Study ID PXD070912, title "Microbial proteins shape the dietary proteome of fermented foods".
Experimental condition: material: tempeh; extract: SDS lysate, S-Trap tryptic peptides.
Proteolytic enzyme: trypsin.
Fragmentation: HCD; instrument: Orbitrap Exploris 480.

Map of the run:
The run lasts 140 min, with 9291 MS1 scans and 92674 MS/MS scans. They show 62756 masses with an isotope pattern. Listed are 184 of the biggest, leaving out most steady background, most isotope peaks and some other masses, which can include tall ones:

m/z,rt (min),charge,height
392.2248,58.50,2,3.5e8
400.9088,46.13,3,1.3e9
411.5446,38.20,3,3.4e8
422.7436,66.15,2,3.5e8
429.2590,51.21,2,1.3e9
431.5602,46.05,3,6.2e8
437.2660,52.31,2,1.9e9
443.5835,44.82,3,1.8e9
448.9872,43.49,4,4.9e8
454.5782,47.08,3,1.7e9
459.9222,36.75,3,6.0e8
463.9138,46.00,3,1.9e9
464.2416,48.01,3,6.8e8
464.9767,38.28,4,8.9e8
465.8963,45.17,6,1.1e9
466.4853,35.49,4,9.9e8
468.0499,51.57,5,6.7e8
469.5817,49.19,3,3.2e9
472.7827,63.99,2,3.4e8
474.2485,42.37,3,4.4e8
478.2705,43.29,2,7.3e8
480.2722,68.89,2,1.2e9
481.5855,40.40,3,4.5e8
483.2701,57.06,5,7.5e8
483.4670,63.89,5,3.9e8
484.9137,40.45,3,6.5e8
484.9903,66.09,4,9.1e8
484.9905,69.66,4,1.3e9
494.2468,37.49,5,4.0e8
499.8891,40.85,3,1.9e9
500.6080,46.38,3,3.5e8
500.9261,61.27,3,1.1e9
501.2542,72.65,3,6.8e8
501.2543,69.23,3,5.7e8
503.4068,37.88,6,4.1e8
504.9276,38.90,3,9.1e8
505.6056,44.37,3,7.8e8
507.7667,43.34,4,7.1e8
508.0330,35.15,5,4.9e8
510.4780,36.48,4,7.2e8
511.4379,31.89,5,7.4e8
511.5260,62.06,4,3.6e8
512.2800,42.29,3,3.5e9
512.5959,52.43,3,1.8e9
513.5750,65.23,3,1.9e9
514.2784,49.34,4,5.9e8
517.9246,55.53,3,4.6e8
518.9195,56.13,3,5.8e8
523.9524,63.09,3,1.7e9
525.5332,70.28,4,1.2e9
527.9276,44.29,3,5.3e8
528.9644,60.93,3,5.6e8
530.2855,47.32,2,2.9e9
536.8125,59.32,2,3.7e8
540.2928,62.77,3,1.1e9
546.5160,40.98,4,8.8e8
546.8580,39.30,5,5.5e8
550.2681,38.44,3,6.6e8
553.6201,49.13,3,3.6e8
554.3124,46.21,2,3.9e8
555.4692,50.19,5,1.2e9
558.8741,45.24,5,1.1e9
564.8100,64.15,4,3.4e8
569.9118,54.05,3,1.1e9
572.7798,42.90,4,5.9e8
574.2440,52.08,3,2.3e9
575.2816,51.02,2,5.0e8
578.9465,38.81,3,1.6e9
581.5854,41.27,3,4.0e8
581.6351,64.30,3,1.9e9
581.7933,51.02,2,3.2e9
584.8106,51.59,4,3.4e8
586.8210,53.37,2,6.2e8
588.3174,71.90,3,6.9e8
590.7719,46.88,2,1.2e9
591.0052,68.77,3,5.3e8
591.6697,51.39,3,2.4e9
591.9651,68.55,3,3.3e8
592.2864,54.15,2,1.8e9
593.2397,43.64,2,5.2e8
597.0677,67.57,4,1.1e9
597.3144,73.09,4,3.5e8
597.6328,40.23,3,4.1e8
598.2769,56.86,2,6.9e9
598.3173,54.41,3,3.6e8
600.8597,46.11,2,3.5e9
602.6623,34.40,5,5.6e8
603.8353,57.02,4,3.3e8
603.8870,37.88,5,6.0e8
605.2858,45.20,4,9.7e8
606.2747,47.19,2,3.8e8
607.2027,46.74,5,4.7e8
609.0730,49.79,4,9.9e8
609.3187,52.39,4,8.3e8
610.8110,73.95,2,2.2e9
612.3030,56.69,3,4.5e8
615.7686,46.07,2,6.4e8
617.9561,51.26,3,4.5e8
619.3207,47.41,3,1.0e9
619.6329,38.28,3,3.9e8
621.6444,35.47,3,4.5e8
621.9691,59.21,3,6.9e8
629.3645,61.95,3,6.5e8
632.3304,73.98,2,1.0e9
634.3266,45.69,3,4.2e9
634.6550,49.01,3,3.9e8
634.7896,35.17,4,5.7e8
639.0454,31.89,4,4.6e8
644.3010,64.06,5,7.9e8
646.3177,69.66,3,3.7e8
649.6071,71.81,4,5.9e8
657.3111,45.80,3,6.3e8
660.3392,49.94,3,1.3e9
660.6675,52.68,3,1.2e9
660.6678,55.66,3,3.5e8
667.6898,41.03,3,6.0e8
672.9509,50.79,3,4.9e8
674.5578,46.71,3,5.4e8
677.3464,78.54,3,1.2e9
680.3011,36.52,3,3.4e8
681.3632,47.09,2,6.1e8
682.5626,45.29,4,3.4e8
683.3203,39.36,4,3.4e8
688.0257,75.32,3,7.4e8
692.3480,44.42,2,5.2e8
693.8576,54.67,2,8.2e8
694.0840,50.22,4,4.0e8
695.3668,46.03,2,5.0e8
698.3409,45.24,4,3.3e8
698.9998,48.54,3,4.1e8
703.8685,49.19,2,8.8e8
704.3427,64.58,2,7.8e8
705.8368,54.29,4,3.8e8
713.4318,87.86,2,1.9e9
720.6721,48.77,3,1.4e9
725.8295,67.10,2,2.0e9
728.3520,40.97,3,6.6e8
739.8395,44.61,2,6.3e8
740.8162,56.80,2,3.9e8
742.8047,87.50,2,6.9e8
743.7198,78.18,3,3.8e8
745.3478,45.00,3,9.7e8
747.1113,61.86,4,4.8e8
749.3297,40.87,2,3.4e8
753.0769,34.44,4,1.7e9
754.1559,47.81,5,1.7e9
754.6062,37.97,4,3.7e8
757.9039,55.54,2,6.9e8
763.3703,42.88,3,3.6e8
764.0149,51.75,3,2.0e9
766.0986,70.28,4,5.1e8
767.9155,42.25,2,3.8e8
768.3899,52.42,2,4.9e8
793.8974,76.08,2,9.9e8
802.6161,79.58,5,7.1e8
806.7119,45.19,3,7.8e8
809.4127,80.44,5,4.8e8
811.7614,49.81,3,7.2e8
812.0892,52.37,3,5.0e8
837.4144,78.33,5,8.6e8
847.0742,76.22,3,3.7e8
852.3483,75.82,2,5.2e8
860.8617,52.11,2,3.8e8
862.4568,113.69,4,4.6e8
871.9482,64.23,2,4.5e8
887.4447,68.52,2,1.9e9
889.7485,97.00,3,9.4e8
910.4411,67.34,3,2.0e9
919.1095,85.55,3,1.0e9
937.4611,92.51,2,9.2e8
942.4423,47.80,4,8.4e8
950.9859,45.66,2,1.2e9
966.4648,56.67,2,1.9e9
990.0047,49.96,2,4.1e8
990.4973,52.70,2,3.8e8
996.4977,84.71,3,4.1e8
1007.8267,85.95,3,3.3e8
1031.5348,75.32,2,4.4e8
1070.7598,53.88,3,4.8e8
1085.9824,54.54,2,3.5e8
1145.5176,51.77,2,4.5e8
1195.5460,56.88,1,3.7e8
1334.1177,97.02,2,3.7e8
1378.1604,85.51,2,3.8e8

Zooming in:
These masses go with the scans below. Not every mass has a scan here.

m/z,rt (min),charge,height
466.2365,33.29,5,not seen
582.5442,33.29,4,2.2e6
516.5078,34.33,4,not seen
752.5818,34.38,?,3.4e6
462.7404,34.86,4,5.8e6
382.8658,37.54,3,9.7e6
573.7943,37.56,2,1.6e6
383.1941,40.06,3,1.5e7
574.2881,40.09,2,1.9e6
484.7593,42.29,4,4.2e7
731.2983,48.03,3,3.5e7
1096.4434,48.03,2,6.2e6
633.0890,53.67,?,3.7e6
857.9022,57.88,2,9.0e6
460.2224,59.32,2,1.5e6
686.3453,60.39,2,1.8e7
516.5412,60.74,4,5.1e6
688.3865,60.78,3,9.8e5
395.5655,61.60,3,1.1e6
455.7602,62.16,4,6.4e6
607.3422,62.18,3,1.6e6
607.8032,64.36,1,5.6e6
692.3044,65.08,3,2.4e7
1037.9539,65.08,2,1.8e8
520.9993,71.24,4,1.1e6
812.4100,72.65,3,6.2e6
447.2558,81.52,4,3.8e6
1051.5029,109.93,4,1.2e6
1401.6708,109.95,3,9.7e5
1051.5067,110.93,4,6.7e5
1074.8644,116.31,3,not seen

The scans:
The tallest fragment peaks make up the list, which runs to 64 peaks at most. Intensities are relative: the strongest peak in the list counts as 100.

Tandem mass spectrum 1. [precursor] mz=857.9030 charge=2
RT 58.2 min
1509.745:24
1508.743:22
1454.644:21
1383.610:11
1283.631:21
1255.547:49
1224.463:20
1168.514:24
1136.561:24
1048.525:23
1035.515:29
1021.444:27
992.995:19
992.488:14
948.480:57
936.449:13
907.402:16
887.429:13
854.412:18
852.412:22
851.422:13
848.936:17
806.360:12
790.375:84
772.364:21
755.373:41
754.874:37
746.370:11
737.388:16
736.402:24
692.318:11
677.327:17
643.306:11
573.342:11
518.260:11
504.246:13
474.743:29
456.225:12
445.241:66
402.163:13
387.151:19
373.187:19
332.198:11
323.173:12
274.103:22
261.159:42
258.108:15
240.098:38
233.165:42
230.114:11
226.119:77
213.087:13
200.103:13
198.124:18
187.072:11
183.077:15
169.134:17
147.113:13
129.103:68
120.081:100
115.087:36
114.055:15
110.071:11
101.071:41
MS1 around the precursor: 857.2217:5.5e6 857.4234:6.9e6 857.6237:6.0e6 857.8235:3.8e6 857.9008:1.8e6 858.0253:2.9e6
Interpretation: FLAQSFNTNEDTAEK (prob. 99%)
Fragment annotation: 101.071 imm. Q | 120.081 imm. F | 129.103 y1-H2O | 147.113 y1 | 233.165 a2 | 261.159 b2 | 332.198 b3 | 677.327 b6-NH3 | 692.318 y6 | 806.360 y7 | 907.402 y8 | 1021.444 y9 | 1168.514 y10 | 1255.547 y11 | 1383.610 y12 | 1454.644 y13

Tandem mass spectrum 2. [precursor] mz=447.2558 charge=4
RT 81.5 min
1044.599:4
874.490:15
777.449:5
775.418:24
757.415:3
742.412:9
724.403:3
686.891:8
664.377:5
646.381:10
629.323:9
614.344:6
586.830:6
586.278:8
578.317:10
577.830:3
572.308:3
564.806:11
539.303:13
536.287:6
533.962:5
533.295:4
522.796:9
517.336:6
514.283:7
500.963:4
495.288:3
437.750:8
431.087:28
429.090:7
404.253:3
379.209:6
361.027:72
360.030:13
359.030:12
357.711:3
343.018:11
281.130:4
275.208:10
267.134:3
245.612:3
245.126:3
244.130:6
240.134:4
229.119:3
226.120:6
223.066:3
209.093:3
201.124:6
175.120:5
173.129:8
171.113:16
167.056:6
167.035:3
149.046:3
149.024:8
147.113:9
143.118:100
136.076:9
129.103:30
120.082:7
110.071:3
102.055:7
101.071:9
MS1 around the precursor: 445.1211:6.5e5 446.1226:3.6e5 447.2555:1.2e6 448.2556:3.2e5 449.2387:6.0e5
Interpretation: GIDKTVQGLVEELEKK (prob. 99%)
Fragment annotation: 101.071 imm. Q | 102.055 imm. E | 129.103 y1-H2O | 143.118 a2 | 147.113 y1 | 171.113 b2 | 173.129 internal-TV-CO | 201.124 internal-TV | 229.119 internal-ID | 244.130 internal-DK | 275.208 y2 | 379.209 y6-H2O++ | 404.253 y3 | 437.750 y7++ | 500.963 y13+++ | 514.283 y9-NH3++ | 517.336 y4 | 522.796 y9++ | 539.303 y14+++ | 577.830 y10-H2O++ | 578.317 y10-NH3++ | 586.830 y10++ | 646.381 y5 | 686.891 y12++ | 724.403 b7-H2O | 742.412 b7 | 757.415 y6-H2O | 775.418 y6 | 874.490 y7 | 1044.599 y9

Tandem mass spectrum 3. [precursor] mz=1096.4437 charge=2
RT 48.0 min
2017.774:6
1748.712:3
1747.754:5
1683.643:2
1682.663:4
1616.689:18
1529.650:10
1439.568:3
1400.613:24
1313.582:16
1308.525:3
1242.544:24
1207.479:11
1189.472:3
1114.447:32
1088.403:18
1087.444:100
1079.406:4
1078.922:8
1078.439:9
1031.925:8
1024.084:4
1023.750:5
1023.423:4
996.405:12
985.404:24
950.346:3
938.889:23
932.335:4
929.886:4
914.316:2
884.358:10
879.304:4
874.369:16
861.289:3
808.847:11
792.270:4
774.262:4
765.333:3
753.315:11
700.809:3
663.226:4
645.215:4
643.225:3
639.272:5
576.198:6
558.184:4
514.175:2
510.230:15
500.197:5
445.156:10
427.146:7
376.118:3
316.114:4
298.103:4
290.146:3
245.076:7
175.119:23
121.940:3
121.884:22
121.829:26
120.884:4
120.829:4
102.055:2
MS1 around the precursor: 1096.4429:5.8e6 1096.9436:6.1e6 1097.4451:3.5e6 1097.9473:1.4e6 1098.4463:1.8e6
Interpretation: EADEMSESAKETMNEGYDR (prob. 99%)
Fragment annotation: 102.055 a1 | 175.119 y1 | 245.076 internal-DE | 290.146 y2 | 298.103 b3-H2O | 316.114 b3 | 376.118 internal-DEM | 427.146 b4-H2O | 445.156 b4 | 510.230 y4 | 558.184 b5-H2O | 576.198 b5 | 639.272 y5 | 645.215 b6-H2O | 663.226 b6 | 700.809 y12++ | 753.315 y6 | 765.333 y13++ | 774.262 b7-H2O | 792.270 b7 | 808.847 y14++ | 861.289 b8-H2O | 874.369 y15++ | 879.304 b8 | 884.358 y7 | 929.886 y16-H2O++ | 932.335 b9-H2O | 938.889 y16++ | 950.346 b9 | 985.404 y8 | 996.405 y17++ | 1031.925 y18++ | 1078.439 b10 | 1087.444 precursor-H2O++ | 1114.447 y9 | 1189.472 b11-H2O | 1207.479 b11 | 1242.544 y10 | 1308.525 b12 | 1313.582 y11 | 1400.613 y12 | 1439.568 b13 | 1529.650 y13 | 1616.689 y14 | 1682.663 b15 | 2017.774 b18

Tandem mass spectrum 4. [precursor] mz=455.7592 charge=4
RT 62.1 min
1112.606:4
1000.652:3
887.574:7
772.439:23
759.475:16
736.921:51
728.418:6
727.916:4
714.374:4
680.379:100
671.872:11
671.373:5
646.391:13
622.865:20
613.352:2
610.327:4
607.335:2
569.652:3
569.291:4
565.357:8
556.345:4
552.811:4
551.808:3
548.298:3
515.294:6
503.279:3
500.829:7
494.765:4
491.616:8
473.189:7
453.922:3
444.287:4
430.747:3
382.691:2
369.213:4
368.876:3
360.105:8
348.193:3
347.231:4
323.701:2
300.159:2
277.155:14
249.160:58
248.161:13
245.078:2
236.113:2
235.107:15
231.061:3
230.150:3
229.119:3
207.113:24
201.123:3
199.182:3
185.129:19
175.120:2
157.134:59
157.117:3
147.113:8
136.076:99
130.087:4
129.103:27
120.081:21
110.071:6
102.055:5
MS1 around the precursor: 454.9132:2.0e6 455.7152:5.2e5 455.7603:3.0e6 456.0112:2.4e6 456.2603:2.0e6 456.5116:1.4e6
Interpretation: LYALDDELKLGNKVTK (prob. 99%)
Fragment annotation: 102.055 imm. E | 129.103 y1-H2O | 130.087 y1-NH3 | 136.076 imm. Y | 147.113 y1 | 157.134 internal-AL-CO | 185.129 internal-AL | 201.123 internal-VT | 207.113 internal-YA-CO | 229.119 internal-LD | 230.150 y2-H2O | 231.061 internal-DD | 235.107 internal-YA | 245.078 internal-DE | 248.161 y2 | 249.160 a2 | 277.155 b2 | 300.159 internal-ALD | 323.701 y6++ | 347.231 y3 | 348.193 b3 | 360.105 internal-DDE | 444.287 y8++ | 453.922 y12+++ | 473.189 internal-LDDE | 491.616 y13+++ | 500.829 y9++ | 515.294 y14+++ | 556.345 y10-H2O++ | 565.357 y10++ | 569.652 y15+++ | 622.865 y11++ | 646.391 y6 | 671.373 y12-H2O++ | 671.872 y12-NH3++ | 680.379 y12++ | 727.916 y13-H2O++ | 728.418 y13-H2O++ 13C | 736.921 y13++ | 759.475 y7 | 772.439 y14++ | 887.574 y8 | 1000.652 y9

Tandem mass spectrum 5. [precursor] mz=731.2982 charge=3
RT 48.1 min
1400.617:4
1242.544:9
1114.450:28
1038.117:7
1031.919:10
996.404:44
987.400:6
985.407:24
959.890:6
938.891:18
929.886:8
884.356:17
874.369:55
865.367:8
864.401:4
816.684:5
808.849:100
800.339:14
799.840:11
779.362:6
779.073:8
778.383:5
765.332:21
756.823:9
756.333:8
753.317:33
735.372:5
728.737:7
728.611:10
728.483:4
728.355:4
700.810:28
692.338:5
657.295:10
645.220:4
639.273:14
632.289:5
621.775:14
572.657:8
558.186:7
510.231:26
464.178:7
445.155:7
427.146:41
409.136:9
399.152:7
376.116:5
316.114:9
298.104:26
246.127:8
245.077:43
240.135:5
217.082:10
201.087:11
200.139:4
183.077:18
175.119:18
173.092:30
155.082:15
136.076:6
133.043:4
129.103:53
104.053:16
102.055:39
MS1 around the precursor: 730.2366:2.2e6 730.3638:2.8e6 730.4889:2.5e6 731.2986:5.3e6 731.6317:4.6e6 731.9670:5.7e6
The same neutral mass as scan 3, at another charge and at about the same time. Shared peaks include scan 3's y12, y12++, y13++, y14++, y15++, y16++, y17++ and y18++.
Interpretation: EADEMSESAKETMNEGYDR (prob. 99%)
Fragment annotation: 102.055 a1 | 104.053 imm. M | 136.076 imm. Y | 173.092 a2 | 175.119 y1 | 183.077 b2-H2O | 200.139 internal-AK | 201.087 b2 | 217.082 internal-SE | 245.077 internal-DE | 298.104 b3-H2O | 316.114 b3 | 376.116 internal-DEM | 427.146 b4-H2O | 445.155 b4 | 464.178 internal-NEGY | 510.231 y4 | 558.186 b5-H2O | 621.775 y10++ | 639.273 y5 | 645.220 b6-H2O | 657.295 y11++ | 700.810 y12++ | 753.317 y6 | 756.333 y13-H2O++ | 756.823 y13-NH3++ | 765.332 y13++ | 799.840 y14-H2O++ | 800.339 y14-NH3++ | 808.849 y14++ | 865.367 y15-H2O++ | 874.369 y15++ | 884.356 y7 | 929.886 y16-H2O++ | 938.891 y16++ | 985.407 y8 | 987.400 y17-H2O++ | 996.404 y17++ | 1031.919 y18++ | 1114.450 y9 | 1242.544 y10 | 1400.617 y12

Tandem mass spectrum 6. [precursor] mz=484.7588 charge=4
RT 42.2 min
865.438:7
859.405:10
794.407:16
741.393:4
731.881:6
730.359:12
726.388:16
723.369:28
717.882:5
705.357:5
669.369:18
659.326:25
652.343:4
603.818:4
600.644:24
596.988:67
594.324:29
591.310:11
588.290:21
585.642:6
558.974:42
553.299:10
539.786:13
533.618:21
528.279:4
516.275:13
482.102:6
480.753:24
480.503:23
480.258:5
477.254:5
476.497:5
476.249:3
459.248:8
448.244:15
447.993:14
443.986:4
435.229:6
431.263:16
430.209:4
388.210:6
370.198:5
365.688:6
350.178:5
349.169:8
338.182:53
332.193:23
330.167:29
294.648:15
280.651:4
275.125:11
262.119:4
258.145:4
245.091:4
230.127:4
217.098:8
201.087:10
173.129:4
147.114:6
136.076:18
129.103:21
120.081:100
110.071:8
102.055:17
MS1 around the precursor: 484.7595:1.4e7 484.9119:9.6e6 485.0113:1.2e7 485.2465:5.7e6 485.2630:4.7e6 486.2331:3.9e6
Interpretation: FNKRSPQLENLRDYR (prob. 95%)
Fragment annotation: 102.055 imm. E | 120.081 imm. F | 136.076 imm. Y | 245.091 b2-NH3 | 262.119 b2 | 338.182 y2 | 435.229 y10+++ | 447.993 y14++++ | 448.244 y14++++ 13C | 480.258 precursor-H2O++++ | 480.503 precursor-NH3++++ | 480.753 precursor-NH3++++ 13C | 516.275 y12+++ | 533.618 b13+++ | 539.786 y8++ | 558.974 y13+++ | 596.988 y14+++ | 603.818 y9++ | 652.343 y10++
Another precursor seems to contribute: HHLAEAAEYVGQK (3+, m/z 484.91): 147.114 y1 | 275.125 b2 | 332.193 y3 | 388.210 b3 | 431.263 y4 | 459.248 b4 | 588.290 b5 | 594.324 y5 | 659.326 b6 | 723.369 y6 | 730.359 b7 | 794.407 y7 | 859.405 b8 | 865.438 y8

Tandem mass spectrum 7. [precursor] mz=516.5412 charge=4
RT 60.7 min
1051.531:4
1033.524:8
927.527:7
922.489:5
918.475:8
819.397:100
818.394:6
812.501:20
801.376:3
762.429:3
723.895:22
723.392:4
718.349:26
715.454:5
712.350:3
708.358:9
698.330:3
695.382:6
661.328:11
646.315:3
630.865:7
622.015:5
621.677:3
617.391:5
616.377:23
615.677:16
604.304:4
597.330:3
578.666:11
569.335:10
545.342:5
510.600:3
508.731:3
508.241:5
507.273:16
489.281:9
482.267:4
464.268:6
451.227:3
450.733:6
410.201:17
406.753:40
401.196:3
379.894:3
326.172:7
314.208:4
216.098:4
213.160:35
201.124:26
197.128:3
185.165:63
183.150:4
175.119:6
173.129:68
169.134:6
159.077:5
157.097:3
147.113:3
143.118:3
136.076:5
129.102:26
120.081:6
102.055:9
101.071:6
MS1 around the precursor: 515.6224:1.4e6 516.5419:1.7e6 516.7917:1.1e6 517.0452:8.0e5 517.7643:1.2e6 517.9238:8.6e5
Interpretation: TVEPIKEEPLDPVAEKLR (prob. 99%)
Fragment annotation: 102.055 imm. E | 173.129 a2 | 175.119 y1 | 201.124 b2 | 326.172 internal-VEP | 379.894 y10+++ | 406.753 y7++ | 464.268 y8++ | 545.342 y4 | 569.335 y10++ | 578.666 y15+++ | 616.377 y5 | 621.677 y16+++ | 622.015 y16+++ 13C | 715.454 y6 | 762.429 y13++ | 812.501 y7 | 927.527 y8

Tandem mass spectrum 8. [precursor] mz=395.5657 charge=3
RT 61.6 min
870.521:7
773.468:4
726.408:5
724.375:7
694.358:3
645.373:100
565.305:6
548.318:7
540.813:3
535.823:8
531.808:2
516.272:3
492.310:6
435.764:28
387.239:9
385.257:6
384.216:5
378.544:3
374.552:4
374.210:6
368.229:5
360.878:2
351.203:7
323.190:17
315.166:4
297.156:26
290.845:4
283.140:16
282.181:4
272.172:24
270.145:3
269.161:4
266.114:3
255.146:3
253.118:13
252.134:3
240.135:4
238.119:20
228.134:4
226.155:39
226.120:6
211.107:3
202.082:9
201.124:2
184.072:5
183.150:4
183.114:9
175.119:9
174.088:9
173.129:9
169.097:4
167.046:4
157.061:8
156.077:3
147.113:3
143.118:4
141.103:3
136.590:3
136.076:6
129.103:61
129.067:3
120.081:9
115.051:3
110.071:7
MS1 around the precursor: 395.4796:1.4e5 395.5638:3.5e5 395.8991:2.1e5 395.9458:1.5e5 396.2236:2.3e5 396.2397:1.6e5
Interpretation: NSLPKPYLPR (prob. 99%)
Fragment annotation: 136.076 imm. Y | 136.590 y2++ | 173.129 internal-SL-CO | 174.088 a2 | 175.119 y1 | 183.114 internal-SL-H2O | 184.072 b2-H2O | 201.124 internal-SL | 202.082 b2 | 226.155 internal-PK | 255.146 y2-NH3 | 272.172 y2 | 290.845 y7+++ | 297.156 b3-H2O | 315.166 b3 | 323.190 y5++ | 368.229 y3-NH3 | 374.210 internal-PYL | 385.257 y3 | 387.239 y6++ | 435.764 y7++ | 492.310 y8++ | 535.823 y9++ | 548.318 y4 | 645.373 y5 | 773.468 y6 | 870.521 y7

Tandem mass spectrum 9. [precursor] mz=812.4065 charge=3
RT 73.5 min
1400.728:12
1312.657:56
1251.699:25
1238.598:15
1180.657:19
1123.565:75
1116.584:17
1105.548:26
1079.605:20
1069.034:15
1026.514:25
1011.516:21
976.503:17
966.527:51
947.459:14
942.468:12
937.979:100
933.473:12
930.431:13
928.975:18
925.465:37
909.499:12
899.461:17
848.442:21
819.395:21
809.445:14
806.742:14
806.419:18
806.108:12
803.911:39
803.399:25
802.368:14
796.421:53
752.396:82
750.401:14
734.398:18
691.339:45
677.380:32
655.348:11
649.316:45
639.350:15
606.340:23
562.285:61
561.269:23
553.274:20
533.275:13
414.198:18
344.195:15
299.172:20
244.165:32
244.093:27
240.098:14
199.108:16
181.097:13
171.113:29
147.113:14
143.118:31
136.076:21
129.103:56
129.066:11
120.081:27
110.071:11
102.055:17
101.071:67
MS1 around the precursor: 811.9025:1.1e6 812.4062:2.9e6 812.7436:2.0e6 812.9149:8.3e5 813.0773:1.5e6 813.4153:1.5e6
Interpretation: GLQDFPPKSNLDPTIYGEQTSK (prob. 40%)
Fragment annotation: 101.071 imm. Q | 102.055 imm. E | 120.081 imm. F | 129.103 y1-H2O | 136.076 imm. Y | 143.118 a2 | 147.113 y1 | 171.113 b2 | 181.097 internal-PT-H2O | 199.108 internal-PT | 244.093 internal-QD | 299.172 b3 | 414.198 b4 | 533.275 a5 | 561.269 b5 | 562.285 y10++ | 649.316 y6 | 803.911 b15-NH3++ | 925.465 y8 | 928.975 y17-H2O++ | 937.979 y17++ | 1011.516 y18++ | 1026.514 y9 | 1069.034 y19++ | 1105.548 y10-H2O | 1123.565 y10 | 1238.598 y11 | 1312.657 b12

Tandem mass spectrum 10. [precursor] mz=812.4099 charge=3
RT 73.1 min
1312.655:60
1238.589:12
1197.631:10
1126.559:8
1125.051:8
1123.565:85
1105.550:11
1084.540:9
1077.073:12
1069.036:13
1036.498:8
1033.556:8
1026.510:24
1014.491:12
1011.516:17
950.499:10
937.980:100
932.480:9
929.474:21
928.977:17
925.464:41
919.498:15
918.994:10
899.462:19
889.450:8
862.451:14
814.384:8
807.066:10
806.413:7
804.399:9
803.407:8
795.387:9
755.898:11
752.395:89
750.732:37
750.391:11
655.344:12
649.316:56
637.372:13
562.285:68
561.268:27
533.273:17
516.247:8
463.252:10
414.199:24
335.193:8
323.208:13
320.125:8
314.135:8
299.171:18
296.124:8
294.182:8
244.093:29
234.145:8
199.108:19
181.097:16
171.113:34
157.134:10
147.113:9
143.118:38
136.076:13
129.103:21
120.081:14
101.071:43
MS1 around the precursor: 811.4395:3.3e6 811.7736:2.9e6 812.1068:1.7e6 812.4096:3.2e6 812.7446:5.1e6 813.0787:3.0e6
Interpretation: GLQDFPPKSNLDPTIYGEQTSK (prob. 75%)
Fragment annotation: 101.071 imm. Q | 120.081 imm. F | 129.103 y1-H2O | 136.076 imm. Y | 143.118 a2 | 147.113 y1 | 171.113 b2 | 181.097 internal-PT-H2O | 199.108 internal-PT | 234.145 y2 | 244.093 internal-QD | 296.124 internal-DPT-H2O | 299.171 b3 | 314.135 internal-DPT | 323.208 internal-PPK | 335.193 y3 | 414.199 b4 | 463.252 y4 | 533.273 a5 | 561.268 b5 | 562.285 y10++ | 637.372 internal-PPKSNL | 649.316 y6 | 655.344 internal-PKSNLD | 806.413 precursor-H2O+++ | 889.450 y16++ | 925.464 y8 | 928.977 y17-H2O++ | 929.474 y17-NH3++ | 937.980 y17++ | 1011.516 y18++ | 1026.510 y9 | 1069.036 y19++ | 1084.540 b10 | 1105.550 y10-H2O | 1123.565 y10 | 1197.631 b11 | 1238.589 y11 | 1312.655 b12

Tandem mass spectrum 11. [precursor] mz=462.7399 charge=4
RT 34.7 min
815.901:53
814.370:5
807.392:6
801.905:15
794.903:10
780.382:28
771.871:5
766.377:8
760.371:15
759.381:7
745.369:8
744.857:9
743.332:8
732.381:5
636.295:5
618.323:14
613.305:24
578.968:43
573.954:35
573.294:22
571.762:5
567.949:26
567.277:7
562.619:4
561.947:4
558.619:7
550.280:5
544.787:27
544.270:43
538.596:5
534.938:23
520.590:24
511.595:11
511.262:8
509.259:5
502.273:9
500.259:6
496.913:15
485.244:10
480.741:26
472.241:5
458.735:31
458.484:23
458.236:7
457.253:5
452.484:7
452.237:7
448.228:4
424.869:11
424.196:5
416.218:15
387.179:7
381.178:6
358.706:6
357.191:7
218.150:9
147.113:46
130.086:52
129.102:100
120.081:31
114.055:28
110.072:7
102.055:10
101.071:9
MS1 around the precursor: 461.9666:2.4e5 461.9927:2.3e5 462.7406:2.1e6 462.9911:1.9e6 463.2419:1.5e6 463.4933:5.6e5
Interpretation: [Acetyl]-ASRQQFKEDRAEAAAK (prob. 99%)
Fragment annotation: 101.071 imm. Q | 102.055 imm. E | 114.055 b1 | 120.081 imm. F | 129.102 y1-H2O | 130.086 y1-NH3 | 147.113 y1 | 218.150 y2 | 357.191 b3 | 358.706 y7++ | 416.218 y8++ | 457.253 a4 | 458.236 precursor-H2O++++ | 458.484 precursor-NH3++++ | 458.735 precursor-NH3++++ 13C | 472.241 y5-NH3 | 480.741 y9++ | 485.244 b4 | 496.913 b12+++ | 500.259 b8-H2O++ | 509.259 b8++ | 520.590 b13+++ | 544.270 b14+++ | 544.787 y10++ | 567.949 b15+++ | 578.968 y15+++ | 613.305 b5 | 618.323 y11++ | 732.381 a6 | 744.857 b12++ | 760.371 b6 | 771.871 b13-NH3++ | 780.382 b13++ | 807.392 b14-NH3++ | 815.901 b14++

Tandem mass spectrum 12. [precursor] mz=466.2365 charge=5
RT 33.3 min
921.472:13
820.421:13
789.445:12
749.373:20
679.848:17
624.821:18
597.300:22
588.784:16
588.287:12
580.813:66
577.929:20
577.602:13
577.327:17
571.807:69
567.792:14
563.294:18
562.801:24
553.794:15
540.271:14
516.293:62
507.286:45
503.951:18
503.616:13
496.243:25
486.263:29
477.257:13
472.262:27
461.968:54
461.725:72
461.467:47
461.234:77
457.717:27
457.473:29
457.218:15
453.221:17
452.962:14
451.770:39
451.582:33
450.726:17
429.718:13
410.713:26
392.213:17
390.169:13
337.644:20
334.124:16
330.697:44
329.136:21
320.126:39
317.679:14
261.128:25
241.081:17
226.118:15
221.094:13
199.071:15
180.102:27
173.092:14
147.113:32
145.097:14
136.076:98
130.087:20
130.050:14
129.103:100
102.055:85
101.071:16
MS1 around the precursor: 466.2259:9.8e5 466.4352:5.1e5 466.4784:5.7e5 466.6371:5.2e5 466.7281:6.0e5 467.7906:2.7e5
Interpretation: DKSASKSPGIYNSATADNKTGSK (prob. 90%)
Fragment annotation: 129.103 y1-H2O | 130.087 y1-NH3 | 136.076 imm. Y | 147.113 y1 | 226.118 b2-H2O | 317.679 y6++ | 392.213 y4 | 410.713 y8++ | 429.718 b9++ | 461.234 y9++ | 477.257 b10-H2O++ | 486.263 b10++ | 540.271 y11++ | 567.792 b11++ | 588.287 y12-H2O++ | 588.784 y12-NH3++ | 597.300 y12++ | 624.821 b12++ | 749.373 y7 | 820.421 y8 | 921.472 y9

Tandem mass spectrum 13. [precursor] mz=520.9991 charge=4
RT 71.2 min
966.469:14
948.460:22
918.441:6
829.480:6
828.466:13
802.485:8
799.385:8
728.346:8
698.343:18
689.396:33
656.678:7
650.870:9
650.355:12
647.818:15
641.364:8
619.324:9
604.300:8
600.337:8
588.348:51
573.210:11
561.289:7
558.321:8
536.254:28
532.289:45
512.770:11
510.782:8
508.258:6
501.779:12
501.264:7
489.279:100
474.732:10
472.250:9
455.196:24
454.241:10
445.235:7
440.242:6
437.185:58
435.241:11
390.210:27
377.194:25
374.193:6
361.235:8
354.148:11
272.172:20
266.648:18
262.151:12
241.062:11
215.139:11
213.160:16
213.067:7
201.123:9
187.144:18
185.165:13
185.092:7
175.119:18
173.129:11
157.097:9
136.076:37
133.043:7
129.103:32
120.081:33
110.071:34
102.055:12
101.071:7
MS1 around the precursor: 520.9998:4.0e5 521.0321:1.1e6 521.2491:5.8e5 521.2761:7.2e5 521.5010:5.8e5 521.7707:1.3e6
Interpretation: VGDADDITSSLAHAHVDW[Oxidation]R (prob. 90%)
Fragment annotation: 110.071 imm. H | 129.103 a2 | 157.097 b2 | 175.119 y1 | 374.193 y9+++ | 377.194 y2 | 573.210 b6 | 604.300 y10++ | 647.818 y11++ | 698.343 y12++ | 728.346 y5 | 799.385 y6 | 918.441 y7-H2O

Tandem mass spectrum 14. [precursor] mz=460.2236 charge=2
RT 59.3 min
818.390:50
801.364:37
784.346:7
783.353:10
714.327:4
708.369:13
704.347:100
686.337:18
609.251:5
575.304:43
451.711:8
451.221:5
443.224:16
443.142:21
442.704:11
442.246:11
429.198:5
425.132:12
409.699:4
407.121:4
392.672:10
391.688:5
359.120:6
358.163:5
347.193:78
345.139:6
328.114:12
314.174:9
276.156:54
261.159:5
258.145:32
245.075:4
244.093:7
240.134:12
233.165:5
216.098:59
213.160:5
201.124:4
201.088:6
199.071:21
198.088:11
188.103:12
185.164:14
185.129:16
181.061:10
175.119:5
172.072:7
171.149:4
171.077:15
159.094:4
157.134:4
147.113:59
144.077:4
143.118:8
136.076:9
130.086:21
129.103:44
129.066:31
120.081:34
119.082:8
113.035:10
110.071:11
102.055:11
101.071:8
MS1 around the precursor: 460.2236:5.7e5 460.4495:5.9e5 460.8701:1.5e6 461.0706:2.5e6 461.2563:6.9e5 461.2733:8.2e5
Interpretation: TNEDIAEK (prob. 99%)
Fragment annotation: 102.055 imm. E | 129.103 y1-H2O | 130.086 y1-NH3 | 147.113 y1 | 157.134 internal-IA-CO | 185.129 internal-IA | 188.103 a2 | 198.088 b2-H2O | 199.071 b2-NH3 | 201.088 internal-AE | 216.098 b2 | 244.093 internal-NE | 245.075 internal-ED | 258.145 y2-H2O | 276.156 y2 | 314.174 internal-IAE | 328.114 b3-NH3 | 345.139 b3 | 347.193 y3 | 358.163 internal-EDI | 359.120 internal-NED | 409.699 y7++ | 429.198 internal-EDIA | 443.142 b4-NH3 | 451.221 precursor-H2O++ | 451.711 precursor-NH3++ | 575.304 y5 | 686.337 y6-H2O | 704.347 y6 | 801.364 y7-NH3 | 818.390 y7

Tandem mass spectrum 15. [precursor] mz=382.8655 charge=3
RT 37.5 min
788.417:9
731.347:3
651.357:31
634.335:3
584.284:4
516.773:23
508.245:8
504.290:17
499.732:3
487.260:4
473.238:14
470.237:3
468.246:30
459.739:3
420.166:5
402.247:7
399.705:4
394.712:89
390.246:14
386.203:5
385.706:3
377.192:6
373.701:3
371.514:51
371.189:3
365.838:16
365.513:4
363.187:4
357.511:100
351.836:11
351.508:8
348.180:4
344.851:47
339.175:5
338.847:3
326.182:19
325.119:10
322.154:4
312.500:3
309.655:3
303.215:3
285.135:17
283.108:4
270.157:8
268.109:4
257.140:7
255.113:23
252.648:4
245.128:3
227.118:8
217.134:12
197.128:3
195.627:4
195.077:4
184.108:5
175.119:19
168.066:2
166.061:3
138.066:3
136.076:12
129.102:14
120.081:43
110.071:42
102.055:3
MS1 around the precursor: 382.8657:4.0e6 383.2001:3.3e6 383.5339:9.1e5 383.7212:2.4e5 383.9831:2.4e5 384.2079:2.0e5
Interpretation: NPFHFNSKR (prob. 99%)
Fragment annotation: 110.071 imm. H | 120.081 imm. F | 175.119 y1 | 184.108 a2 | 195.077 b2-NH3 | 195.627 y3++ | 217.134 internal-PF-CO | 245.128 internal-PF | 252.648 y4++ | 257.140 internal-FH-CO | 285.135 internal-FH | 303.215 y2 | 312.500 y7+++ | 322.154 b5++ | 326.182 y5++ | 344.851 y8+++ | 377.192 precursor-NH3+++ | 385.706 y6-H2O++ | 386.203 y6-NH3++ | 390.246 y3 | 394.712 y6++ | 468.246 y7++ | 487.260 y4-NH3 | 504.290 y4 | 516.773 y8++ | 634.335 y5-NH3 | 651.357 y5 | 788.417 y6

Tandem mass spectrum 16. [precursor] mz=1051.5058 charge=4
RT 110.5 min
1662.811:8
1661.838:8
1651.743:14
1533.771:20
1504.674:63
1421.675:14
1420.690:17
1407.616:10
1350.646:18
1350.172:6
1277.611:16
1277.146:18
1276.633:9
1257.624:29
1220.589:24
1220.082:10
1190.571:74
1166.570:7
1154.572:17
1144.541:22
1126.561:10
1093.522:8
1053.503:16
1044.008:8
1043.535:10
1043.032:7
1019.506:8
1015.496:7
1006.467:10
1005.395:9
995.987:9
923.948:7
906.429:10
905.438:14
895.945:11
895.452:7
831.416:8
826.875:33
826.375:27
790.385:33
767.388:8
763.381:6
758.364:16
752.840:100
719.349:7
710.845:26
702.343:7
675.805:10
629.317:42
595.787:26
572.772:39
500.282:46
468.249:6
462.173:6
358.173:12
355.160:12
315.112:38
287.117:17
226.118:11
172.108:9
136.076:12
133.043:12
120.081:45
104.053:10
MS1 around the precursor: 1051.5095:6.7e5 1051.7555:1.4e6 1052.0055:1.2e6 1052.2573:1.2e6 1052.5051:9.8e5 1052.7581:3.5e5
Interpretation: RPSYTNAPQEIYIQQGSGIFGMIFPGC[Carbamidomethyl]PSTFEEPQQK (prob. 98%)
Fragment annotation: 104.053 imm. M | 120.081 imm. F | 133.043 imm. C(cam) | 136.076 imm. Y | 226.118 internal-PQ | 315.112 internal-PGC[Carbamidomethyl] | 355.160 internal-PQE | 468.249 internal-PQEI | 500.282 y4 | 572.772 b10++ | 595.787 y10++ | 629.317 y5 | 675.805 y11++ | 702.343 b12-NH3++ | 710.845 b12++ | 719.349 b6 | 752.840 y13++ | 758.364 y6 | 767.388 b13++ | 790.385 b7 | 826.375 y14++ | 826.875 y14++ 13C | 831.416 b14++ | 895.452 b15++ | 905.438 y7 | 923.948 b16++ | 995.987 b18++ | 1015.496 b9 | 1043.535 b19-H2O++ | 1044.008 b19-NH3++ | 1093.522 y9 | 1144.541 b10 | 1154.572 b21++ | 1190.571 y10 | 1220.082 b22++ | 1220.589 b22++ 13C | 1257.624 b11 | 1276.633 b23++ | 1350.172 b24++ | 1407.616 y12 | 1420.690 b12 | 1504.674 y13 | 1533.771 b13 | 1651.743 y14 | 1661.838 b14

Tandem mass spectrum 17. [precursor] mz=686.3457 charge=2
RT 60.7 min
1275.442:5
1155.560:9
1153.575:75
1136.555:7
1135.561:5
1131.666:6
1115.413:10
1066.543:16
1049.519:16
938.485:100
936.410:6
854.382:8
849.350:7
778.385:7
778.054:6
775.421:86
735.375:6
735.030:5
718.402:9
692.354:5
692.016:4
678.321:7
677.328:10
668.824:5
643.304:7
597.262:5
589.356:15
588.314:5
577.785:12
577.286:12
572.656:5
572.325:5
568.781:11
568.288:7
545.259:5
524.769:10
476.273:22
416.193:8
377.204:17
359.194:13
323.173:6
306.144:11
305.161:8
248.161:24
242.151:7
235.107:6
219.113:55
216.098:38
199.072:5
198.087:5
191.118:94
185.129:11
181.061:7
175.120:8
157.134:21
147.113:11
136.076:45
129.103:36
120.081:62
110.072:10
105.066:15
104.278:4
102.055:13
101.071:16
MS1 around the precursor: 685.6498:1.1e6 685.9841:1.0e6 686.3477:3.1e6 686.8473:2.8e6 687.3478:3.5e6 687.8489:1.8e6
Interpretation: AFSQYGEIVETK (prob. 99%)
Fragment annotation: 101.071 imm. Q | 102.055 imm. E | 120.081 imm. F | 129.103 y1-H2O | 136.076 imm. Y | 147.113 y1 | 191.118 a2 | 198.087 internal-SQ-H2O | 216.098 internal-SQ | 219.113 b2 | 235.107 internal-FS | 248.161 y2 | 306.144 b3 | 359.194 y3-H2O | 377.204 y3 | 416.193 b4-H2O | 476.273 y4 | 524.769 y9-H2O++ | 568.288 y10-H2O++ | 568.781 y10-NH3++ | 572.325 y5-NH3 | 577.286 y10++ | 577.785 y10++ 13C | 589.356 y5 | 597.262 b5 | 718.402 y6 | 775.421 y7 | 938.485 y8 | 1049.519 y9-NH3 | 1066.543 y9 | 1135.561 y10-H2O | 1136.555 y10-NH3 | 1153.575 y10

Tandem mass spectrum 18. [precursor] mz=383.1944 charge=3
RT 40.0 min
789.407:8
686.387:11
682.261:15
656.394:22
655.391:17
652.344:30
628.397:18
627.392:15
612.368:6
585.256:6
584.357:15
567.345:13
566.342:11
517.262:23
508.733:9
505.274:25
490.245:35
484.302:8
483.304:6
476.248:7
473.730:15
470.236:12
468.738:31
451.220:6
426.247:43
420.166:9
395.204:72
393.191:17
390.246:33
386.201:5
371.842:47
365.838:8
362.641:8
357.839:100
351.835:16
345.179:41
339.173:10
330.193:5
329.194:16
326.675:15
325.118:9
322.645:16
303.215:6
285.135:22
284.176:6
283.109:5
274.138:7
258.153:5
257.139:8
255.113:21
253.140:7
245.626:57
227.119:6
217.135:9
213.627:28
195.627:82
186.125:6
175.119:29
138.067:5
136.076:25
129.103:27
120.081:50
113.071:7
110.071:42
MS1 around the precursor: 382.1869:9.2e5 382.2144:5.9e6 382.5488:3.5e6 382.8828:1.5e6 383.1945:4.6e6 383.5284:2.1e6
Relative to scan 15, the neutral mass is about 0.99 Da heavier. The peaks in common include scan 15's y1, y2, y3 and y3++. Moved by the same mass, divided by the ion's charge: scan 15's y4 to 505.274, y4++ to 253.140, y5 to 652.344, y5++ to 326.675, y6 to 789.407.
Interpretation: NPFHFN[Deamidated]SKR (prob. 99%)
Fragment annotation: 110.071 imm. H | 120.081 imm. F | 175.119 y1 | 195.627 y3++ | 253.140 y4++ | 303.215 y2 | 326.675 y5++ | 345.179 y8+++ | 386.201 y6-H2O++ | 390.246 y3 | 395.204 y6++ | 468.738 y7++ | 505.274 y4 | 517.262 y8++ | 652.344 y5 | 789.407 y6

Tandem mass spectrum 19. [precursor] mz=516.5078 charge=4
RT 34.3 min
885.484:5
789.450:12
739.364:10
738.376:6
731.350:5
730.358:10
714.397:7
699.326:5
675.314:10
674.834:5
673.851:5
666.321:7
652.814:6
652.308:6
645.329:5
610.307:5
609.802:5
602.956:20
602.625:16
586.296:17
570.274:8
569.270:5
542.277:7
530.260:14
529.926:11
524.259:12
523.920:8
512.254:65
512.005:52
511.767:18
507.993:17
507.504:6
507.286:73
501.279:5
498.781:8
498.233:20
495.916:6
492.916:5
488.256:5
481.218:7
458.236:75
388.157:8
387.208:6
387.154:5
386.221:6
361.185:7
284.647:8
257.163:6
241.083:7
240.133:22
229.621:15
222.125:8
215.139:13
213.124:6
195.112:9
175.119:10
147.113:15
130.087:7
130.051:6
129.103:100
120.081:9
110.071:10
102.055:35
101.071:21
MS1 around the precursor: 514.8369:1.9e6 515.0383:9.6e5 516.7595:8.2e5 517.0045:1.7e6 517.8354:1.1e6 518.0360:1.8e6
Interpretation: EKC[Carbamidomethyl]GIEKENNFKQPGER (prob. 99%)
Fragment annotation: 101.071 imm. Q | 102.055 a1 | 120.081 imm. F | 175.119 y1 | 229.621 y4++ | 240.133 b2-H2O | 257.163 internal-KQ | 284.647 y5-H2O++ | 361.185 y3 | 458.236 y4 | 488.256 y8++ | 512.005 precursor-H2O++++ | 512.254 precursor-NH3++++ | 569.270 y5-NH3 | 570.274 b5-H2O | 586.296 y5 | 602.625 y15+++ | 602.956 y15+++ 13C | 609.802 y10++ | 610.307 y10++ 13C | 645.329 y16+++ | 673.851 y11++ | 675.314 b11++ | 699.326 b6-H2O | 714.397 y6 | 730.358 b12-H2O++ | 738.376 y12++ | 739.364 b12++

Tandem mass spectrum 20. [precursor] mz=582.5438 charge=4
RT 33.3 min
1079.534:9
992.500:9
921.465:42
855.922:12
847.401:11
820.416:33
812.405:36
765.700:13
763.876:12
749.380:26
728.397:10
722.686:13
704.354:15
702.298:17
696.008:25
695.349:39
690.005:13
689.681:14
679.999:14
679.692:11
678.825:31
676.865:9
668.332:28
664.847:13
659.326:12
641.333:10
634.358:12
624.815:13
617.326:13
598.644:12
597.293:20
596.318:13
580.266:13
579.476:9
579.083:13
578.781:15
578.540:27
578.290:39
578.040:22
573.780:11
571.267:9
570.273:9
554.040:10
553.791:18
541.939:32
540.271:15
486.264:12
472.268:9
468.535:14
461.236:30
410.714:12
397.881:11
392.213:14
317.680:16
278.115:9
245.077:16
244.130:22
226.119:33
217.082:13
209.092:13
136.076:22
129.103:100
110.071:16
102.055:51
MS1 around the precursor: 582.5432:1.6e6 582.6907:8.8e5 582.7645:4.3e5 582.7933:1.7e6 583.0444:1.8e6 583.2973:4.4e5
The same neutral mass as scan 12, at another charge and at about the same time. Recurring here: that scan's y6++, y7, y8, y8++, y9, y9++, y11++ and y12++.
Interpretation: DKSASKSPGIYNSATADNKTGSK (prob. 99%)
Fragment annotation: 129.103 y1-H2O | 136.076 imm. Y | 226.119 b2-H2O | 244.130 b2 | 278.115 internal-YN | 317.680 y6++ | 392.213 y4 | 410.714 y8++ | 461.236 y9++ | 486.264 b10++ | 540.271 y11++ | 541.939 y16+++ | 578.040 precursor-H2O++++ | 578.290 precursor-NH3++++ | 578.540 precursor-NH3++++ 13C | 597.293 y12++ | 617.326 b6 | 624.815 b12++ | 634.358 y6 | 659.326 b13-H2O++ | 668.332 b13++ | 678.825 y13++ | 695.349 y21+++ | 704.354 b7 | 749.380 y7 | 763.876 y15++ | 812.405 y16++ | 820.416 y8 | 847.401 b17++ | 855.922 y17++ | 921.465 y9 | 992.500 y10 | 1079.534 y11

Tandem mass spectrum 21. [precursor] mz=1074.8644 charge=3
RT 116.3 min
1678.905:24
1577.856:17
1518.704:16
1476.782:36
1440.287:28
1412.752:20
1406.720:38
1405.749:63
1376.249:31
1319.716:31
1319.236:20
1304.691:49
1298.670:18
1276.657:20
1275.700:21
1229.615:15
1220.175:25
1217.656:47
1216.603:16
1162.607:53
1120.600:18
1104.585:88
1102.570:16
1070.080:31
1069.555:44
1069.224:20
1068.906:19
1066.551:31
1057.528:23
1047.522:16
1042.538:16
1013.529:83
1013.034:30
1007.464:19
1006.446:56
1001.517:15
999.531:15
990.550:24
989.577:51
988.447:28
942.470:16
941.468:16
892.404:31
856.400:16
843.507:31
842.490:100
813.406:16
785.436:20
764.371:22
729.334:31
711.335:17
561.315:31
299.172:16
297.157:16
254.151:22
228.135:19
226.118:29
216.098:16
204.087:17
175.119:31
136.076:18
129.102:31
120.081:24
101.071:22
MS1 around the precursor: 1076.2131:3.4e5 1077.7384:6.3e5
Interpretation: unidentified

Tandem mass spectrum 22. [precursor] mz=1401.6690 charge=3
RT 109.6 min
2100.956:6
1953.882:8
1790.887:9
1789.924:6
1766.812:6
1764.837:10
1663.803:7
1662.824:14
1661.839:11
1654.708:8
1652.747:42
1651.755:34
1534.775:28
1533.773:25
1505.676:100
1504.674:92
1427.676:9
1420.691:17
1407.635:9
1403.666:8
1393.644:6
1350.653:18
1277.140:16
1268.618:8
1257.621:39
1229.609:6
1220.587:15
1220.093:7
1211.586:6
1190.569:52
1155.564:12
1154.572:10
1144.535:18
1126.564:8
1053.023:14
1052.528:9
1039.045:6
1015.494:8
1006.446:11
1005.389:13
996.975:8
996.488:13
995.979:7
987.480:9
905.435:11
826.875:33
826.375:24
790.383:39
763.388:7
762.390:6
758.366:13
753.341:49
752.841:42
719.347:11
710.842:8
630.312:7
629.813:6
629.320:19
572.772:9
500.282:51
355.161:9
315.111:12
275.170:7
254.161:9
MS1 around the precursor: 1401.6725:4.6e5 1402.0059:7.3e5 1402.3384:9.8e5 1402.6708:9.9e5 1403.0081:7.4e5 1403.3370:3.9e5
Same neutral mass as scan 16, at another charge. Shared peaks include scan 16's y6, y7, y10, y12, y13, y13++, y14 and y14++.
Interpretation: RPSYTNAPQEIYIQQGSGIFGMIFPGC[Carbamidomethyl]PSTFEEPQQK (prob. 99%)
Fragment annotation: 254.161 b2 | 275.170 y2 | 315.111 internal-PGC[Carbamidomethyl] | 355.161 internal-PQE | 500.282 y4 | 572.772 b10++ | 629.320 y5 | 710.842 b12++ | 719.347 b6 | 752.841 y13++ | 753.341 y13++ 13C | 758.366 y6 | 762.390 a7 | 790.383 b7 | 826.375 y14++ | 826.875 y14++ 13C | 905.435 y7 | 987.480 b18-NH3++ | 995.979 b18++ | 996.488 b18++ 13C | 1015.494 b9 | 1052.528 b19++ | 1053.023 b19++ 13C | 1144.535 b10 | 1154.572 b21++ | 1190.569 y10 | 1211.586 b22-NH3++ | 1220.093 b22++ | 1220.587 b22++ 13C | 1257.621 b11 | 1403.666 b12-NH3 | 1407.635 y12 | 1420.691 b12 | 1504.674 y13 | 1505.676 y13 13C | 1533.773 b13 | 1534.775 b13 13C | 1651.755 y14 | 1652.747 y14 13C | 1661.839 b14 | 1764.837 y15

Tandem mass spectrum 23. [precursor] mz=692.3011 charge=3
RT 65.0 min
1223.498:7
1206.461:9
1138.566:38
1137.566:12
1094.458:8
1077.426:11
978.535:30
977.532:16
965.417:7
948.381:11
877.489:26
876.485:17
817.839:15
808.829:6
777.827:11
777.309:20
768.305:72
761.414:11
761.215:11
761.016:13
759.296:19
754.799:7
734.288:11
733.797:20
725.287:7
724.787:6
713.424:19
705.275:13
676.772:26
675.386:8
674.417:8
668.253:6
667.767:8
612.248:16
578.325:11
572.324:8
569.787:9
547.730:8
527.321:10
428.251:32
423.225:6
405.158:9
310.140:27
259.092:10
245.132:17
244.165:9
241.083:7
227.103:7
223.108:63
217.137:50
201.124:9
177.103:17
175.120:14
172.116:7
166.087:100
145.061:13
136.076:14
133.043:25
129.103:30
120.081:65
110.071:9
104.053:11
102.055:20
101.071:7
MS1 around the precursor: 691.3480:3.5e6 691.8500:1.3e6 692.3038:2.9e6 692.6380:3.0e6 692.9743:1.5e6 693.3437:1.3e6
Interpretation: QGQHQQEEEEEGGSVLSGF (prob. 99%)
Fragment annotation: 101.071 a1 | 102.055 imm. E | 110.071 imm. H | 120.081 imm. F | 145.061 internal-GS | 166.087 y1 | 201.124 internal-LS | 223.108 y2 | 241.083 internal-EE-H2O | 259.092 internal-EE | 310.140 y3 | 423.225 y4 | 547.730 b9++ | 612.248 b10++ | 667.767 b11-H2O++ | 668.253 b11-NH3++ | 676.772 b11++ | 724.787 b13-H2O++ | 725.287 b13-NH3++ | 733.797 b13++ | 768.305 b14-H2O++ | 777.309 b14++ | 817.839 b15-H2O++ | 948.381 b8-NH3 | 965.417 b8 | 1077.426 b9-NH3 | 1094.458 b9 | 1206.461 b10-NH3 | 1223.498 b10

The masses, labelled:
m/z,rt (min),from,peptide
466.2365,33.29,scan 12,DKSASKSPGIYNSATADNKTGSK
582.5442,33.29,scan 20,DKSASKSPGIYNSATADNKTGSK
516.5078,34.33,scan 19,EKC[Carbamidomethyl]GIEKENNFKQPGER
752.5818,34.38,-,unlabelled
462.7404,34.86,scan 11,[Acetyl]-ASRQQFKEDRAEAAAK
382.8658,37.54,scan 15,NPFHFNSKR
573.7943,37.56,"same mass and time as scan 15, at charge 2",NPFHFNSKR
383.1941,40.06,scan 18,NPFHFN[Deamidated]SKR
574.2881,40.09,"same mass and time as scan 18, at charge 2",NPFHFN[Deamidated]SKR
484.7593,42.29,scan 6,FNKRSPQLENLRDYR
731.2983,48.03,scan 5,EADEMSESAKETMNEGYDR
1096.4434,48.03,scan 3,EADEMSESAKETMNEGYDR
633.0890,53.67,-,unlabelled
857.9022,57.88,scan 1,FLAQSFNTNEDTAEK
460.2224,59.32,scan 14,TNEDIAEK
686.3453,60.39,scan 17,AFSQYGEIVETK
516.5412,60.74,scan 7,TVEPIKEEPLDPVAEKLR
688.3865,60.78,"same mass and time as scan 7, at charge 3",TVEPIKEEPLDPVAEKLR
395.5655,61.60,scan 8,NSLPKPYLPR
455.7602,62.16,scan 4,LYALDDELKLGNKVTK
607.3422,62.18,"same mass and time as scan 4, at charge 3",LYALDDELKLGNKVTK
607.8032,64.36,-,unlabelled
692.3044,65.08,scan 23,QGQHQQEEEEEGGSVLSGF
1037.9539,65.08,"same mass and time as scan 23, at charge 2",QGQHQQEEEEEGGSVLSGF
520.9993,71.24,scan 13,VGDADDITSSLAHAHVDW[Oxidation]R
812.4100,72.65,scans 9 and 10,GLQDFPPKSNLDPTIYGEQTSK (uncertain)
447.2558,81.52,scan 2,GIDKTVQGLVEELEKK
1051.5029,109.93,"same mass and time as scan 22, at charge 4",RPSYTNAPQEIYIQQGSGIFGMIFPGC[Carbamidomethyl]PSTFEEPQQK
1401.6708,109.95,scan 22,RPSYTNAPQEIYIQQGSGIFGMIFPGC[Carbamidomethyl]PSTFEEPQQK
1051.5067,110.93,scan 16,RPSYTNAPQEIYIQQGSGIFGMIFPGC[Carbamidomethyl]PSTFEEPQQK
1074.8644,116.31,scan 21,unlabelled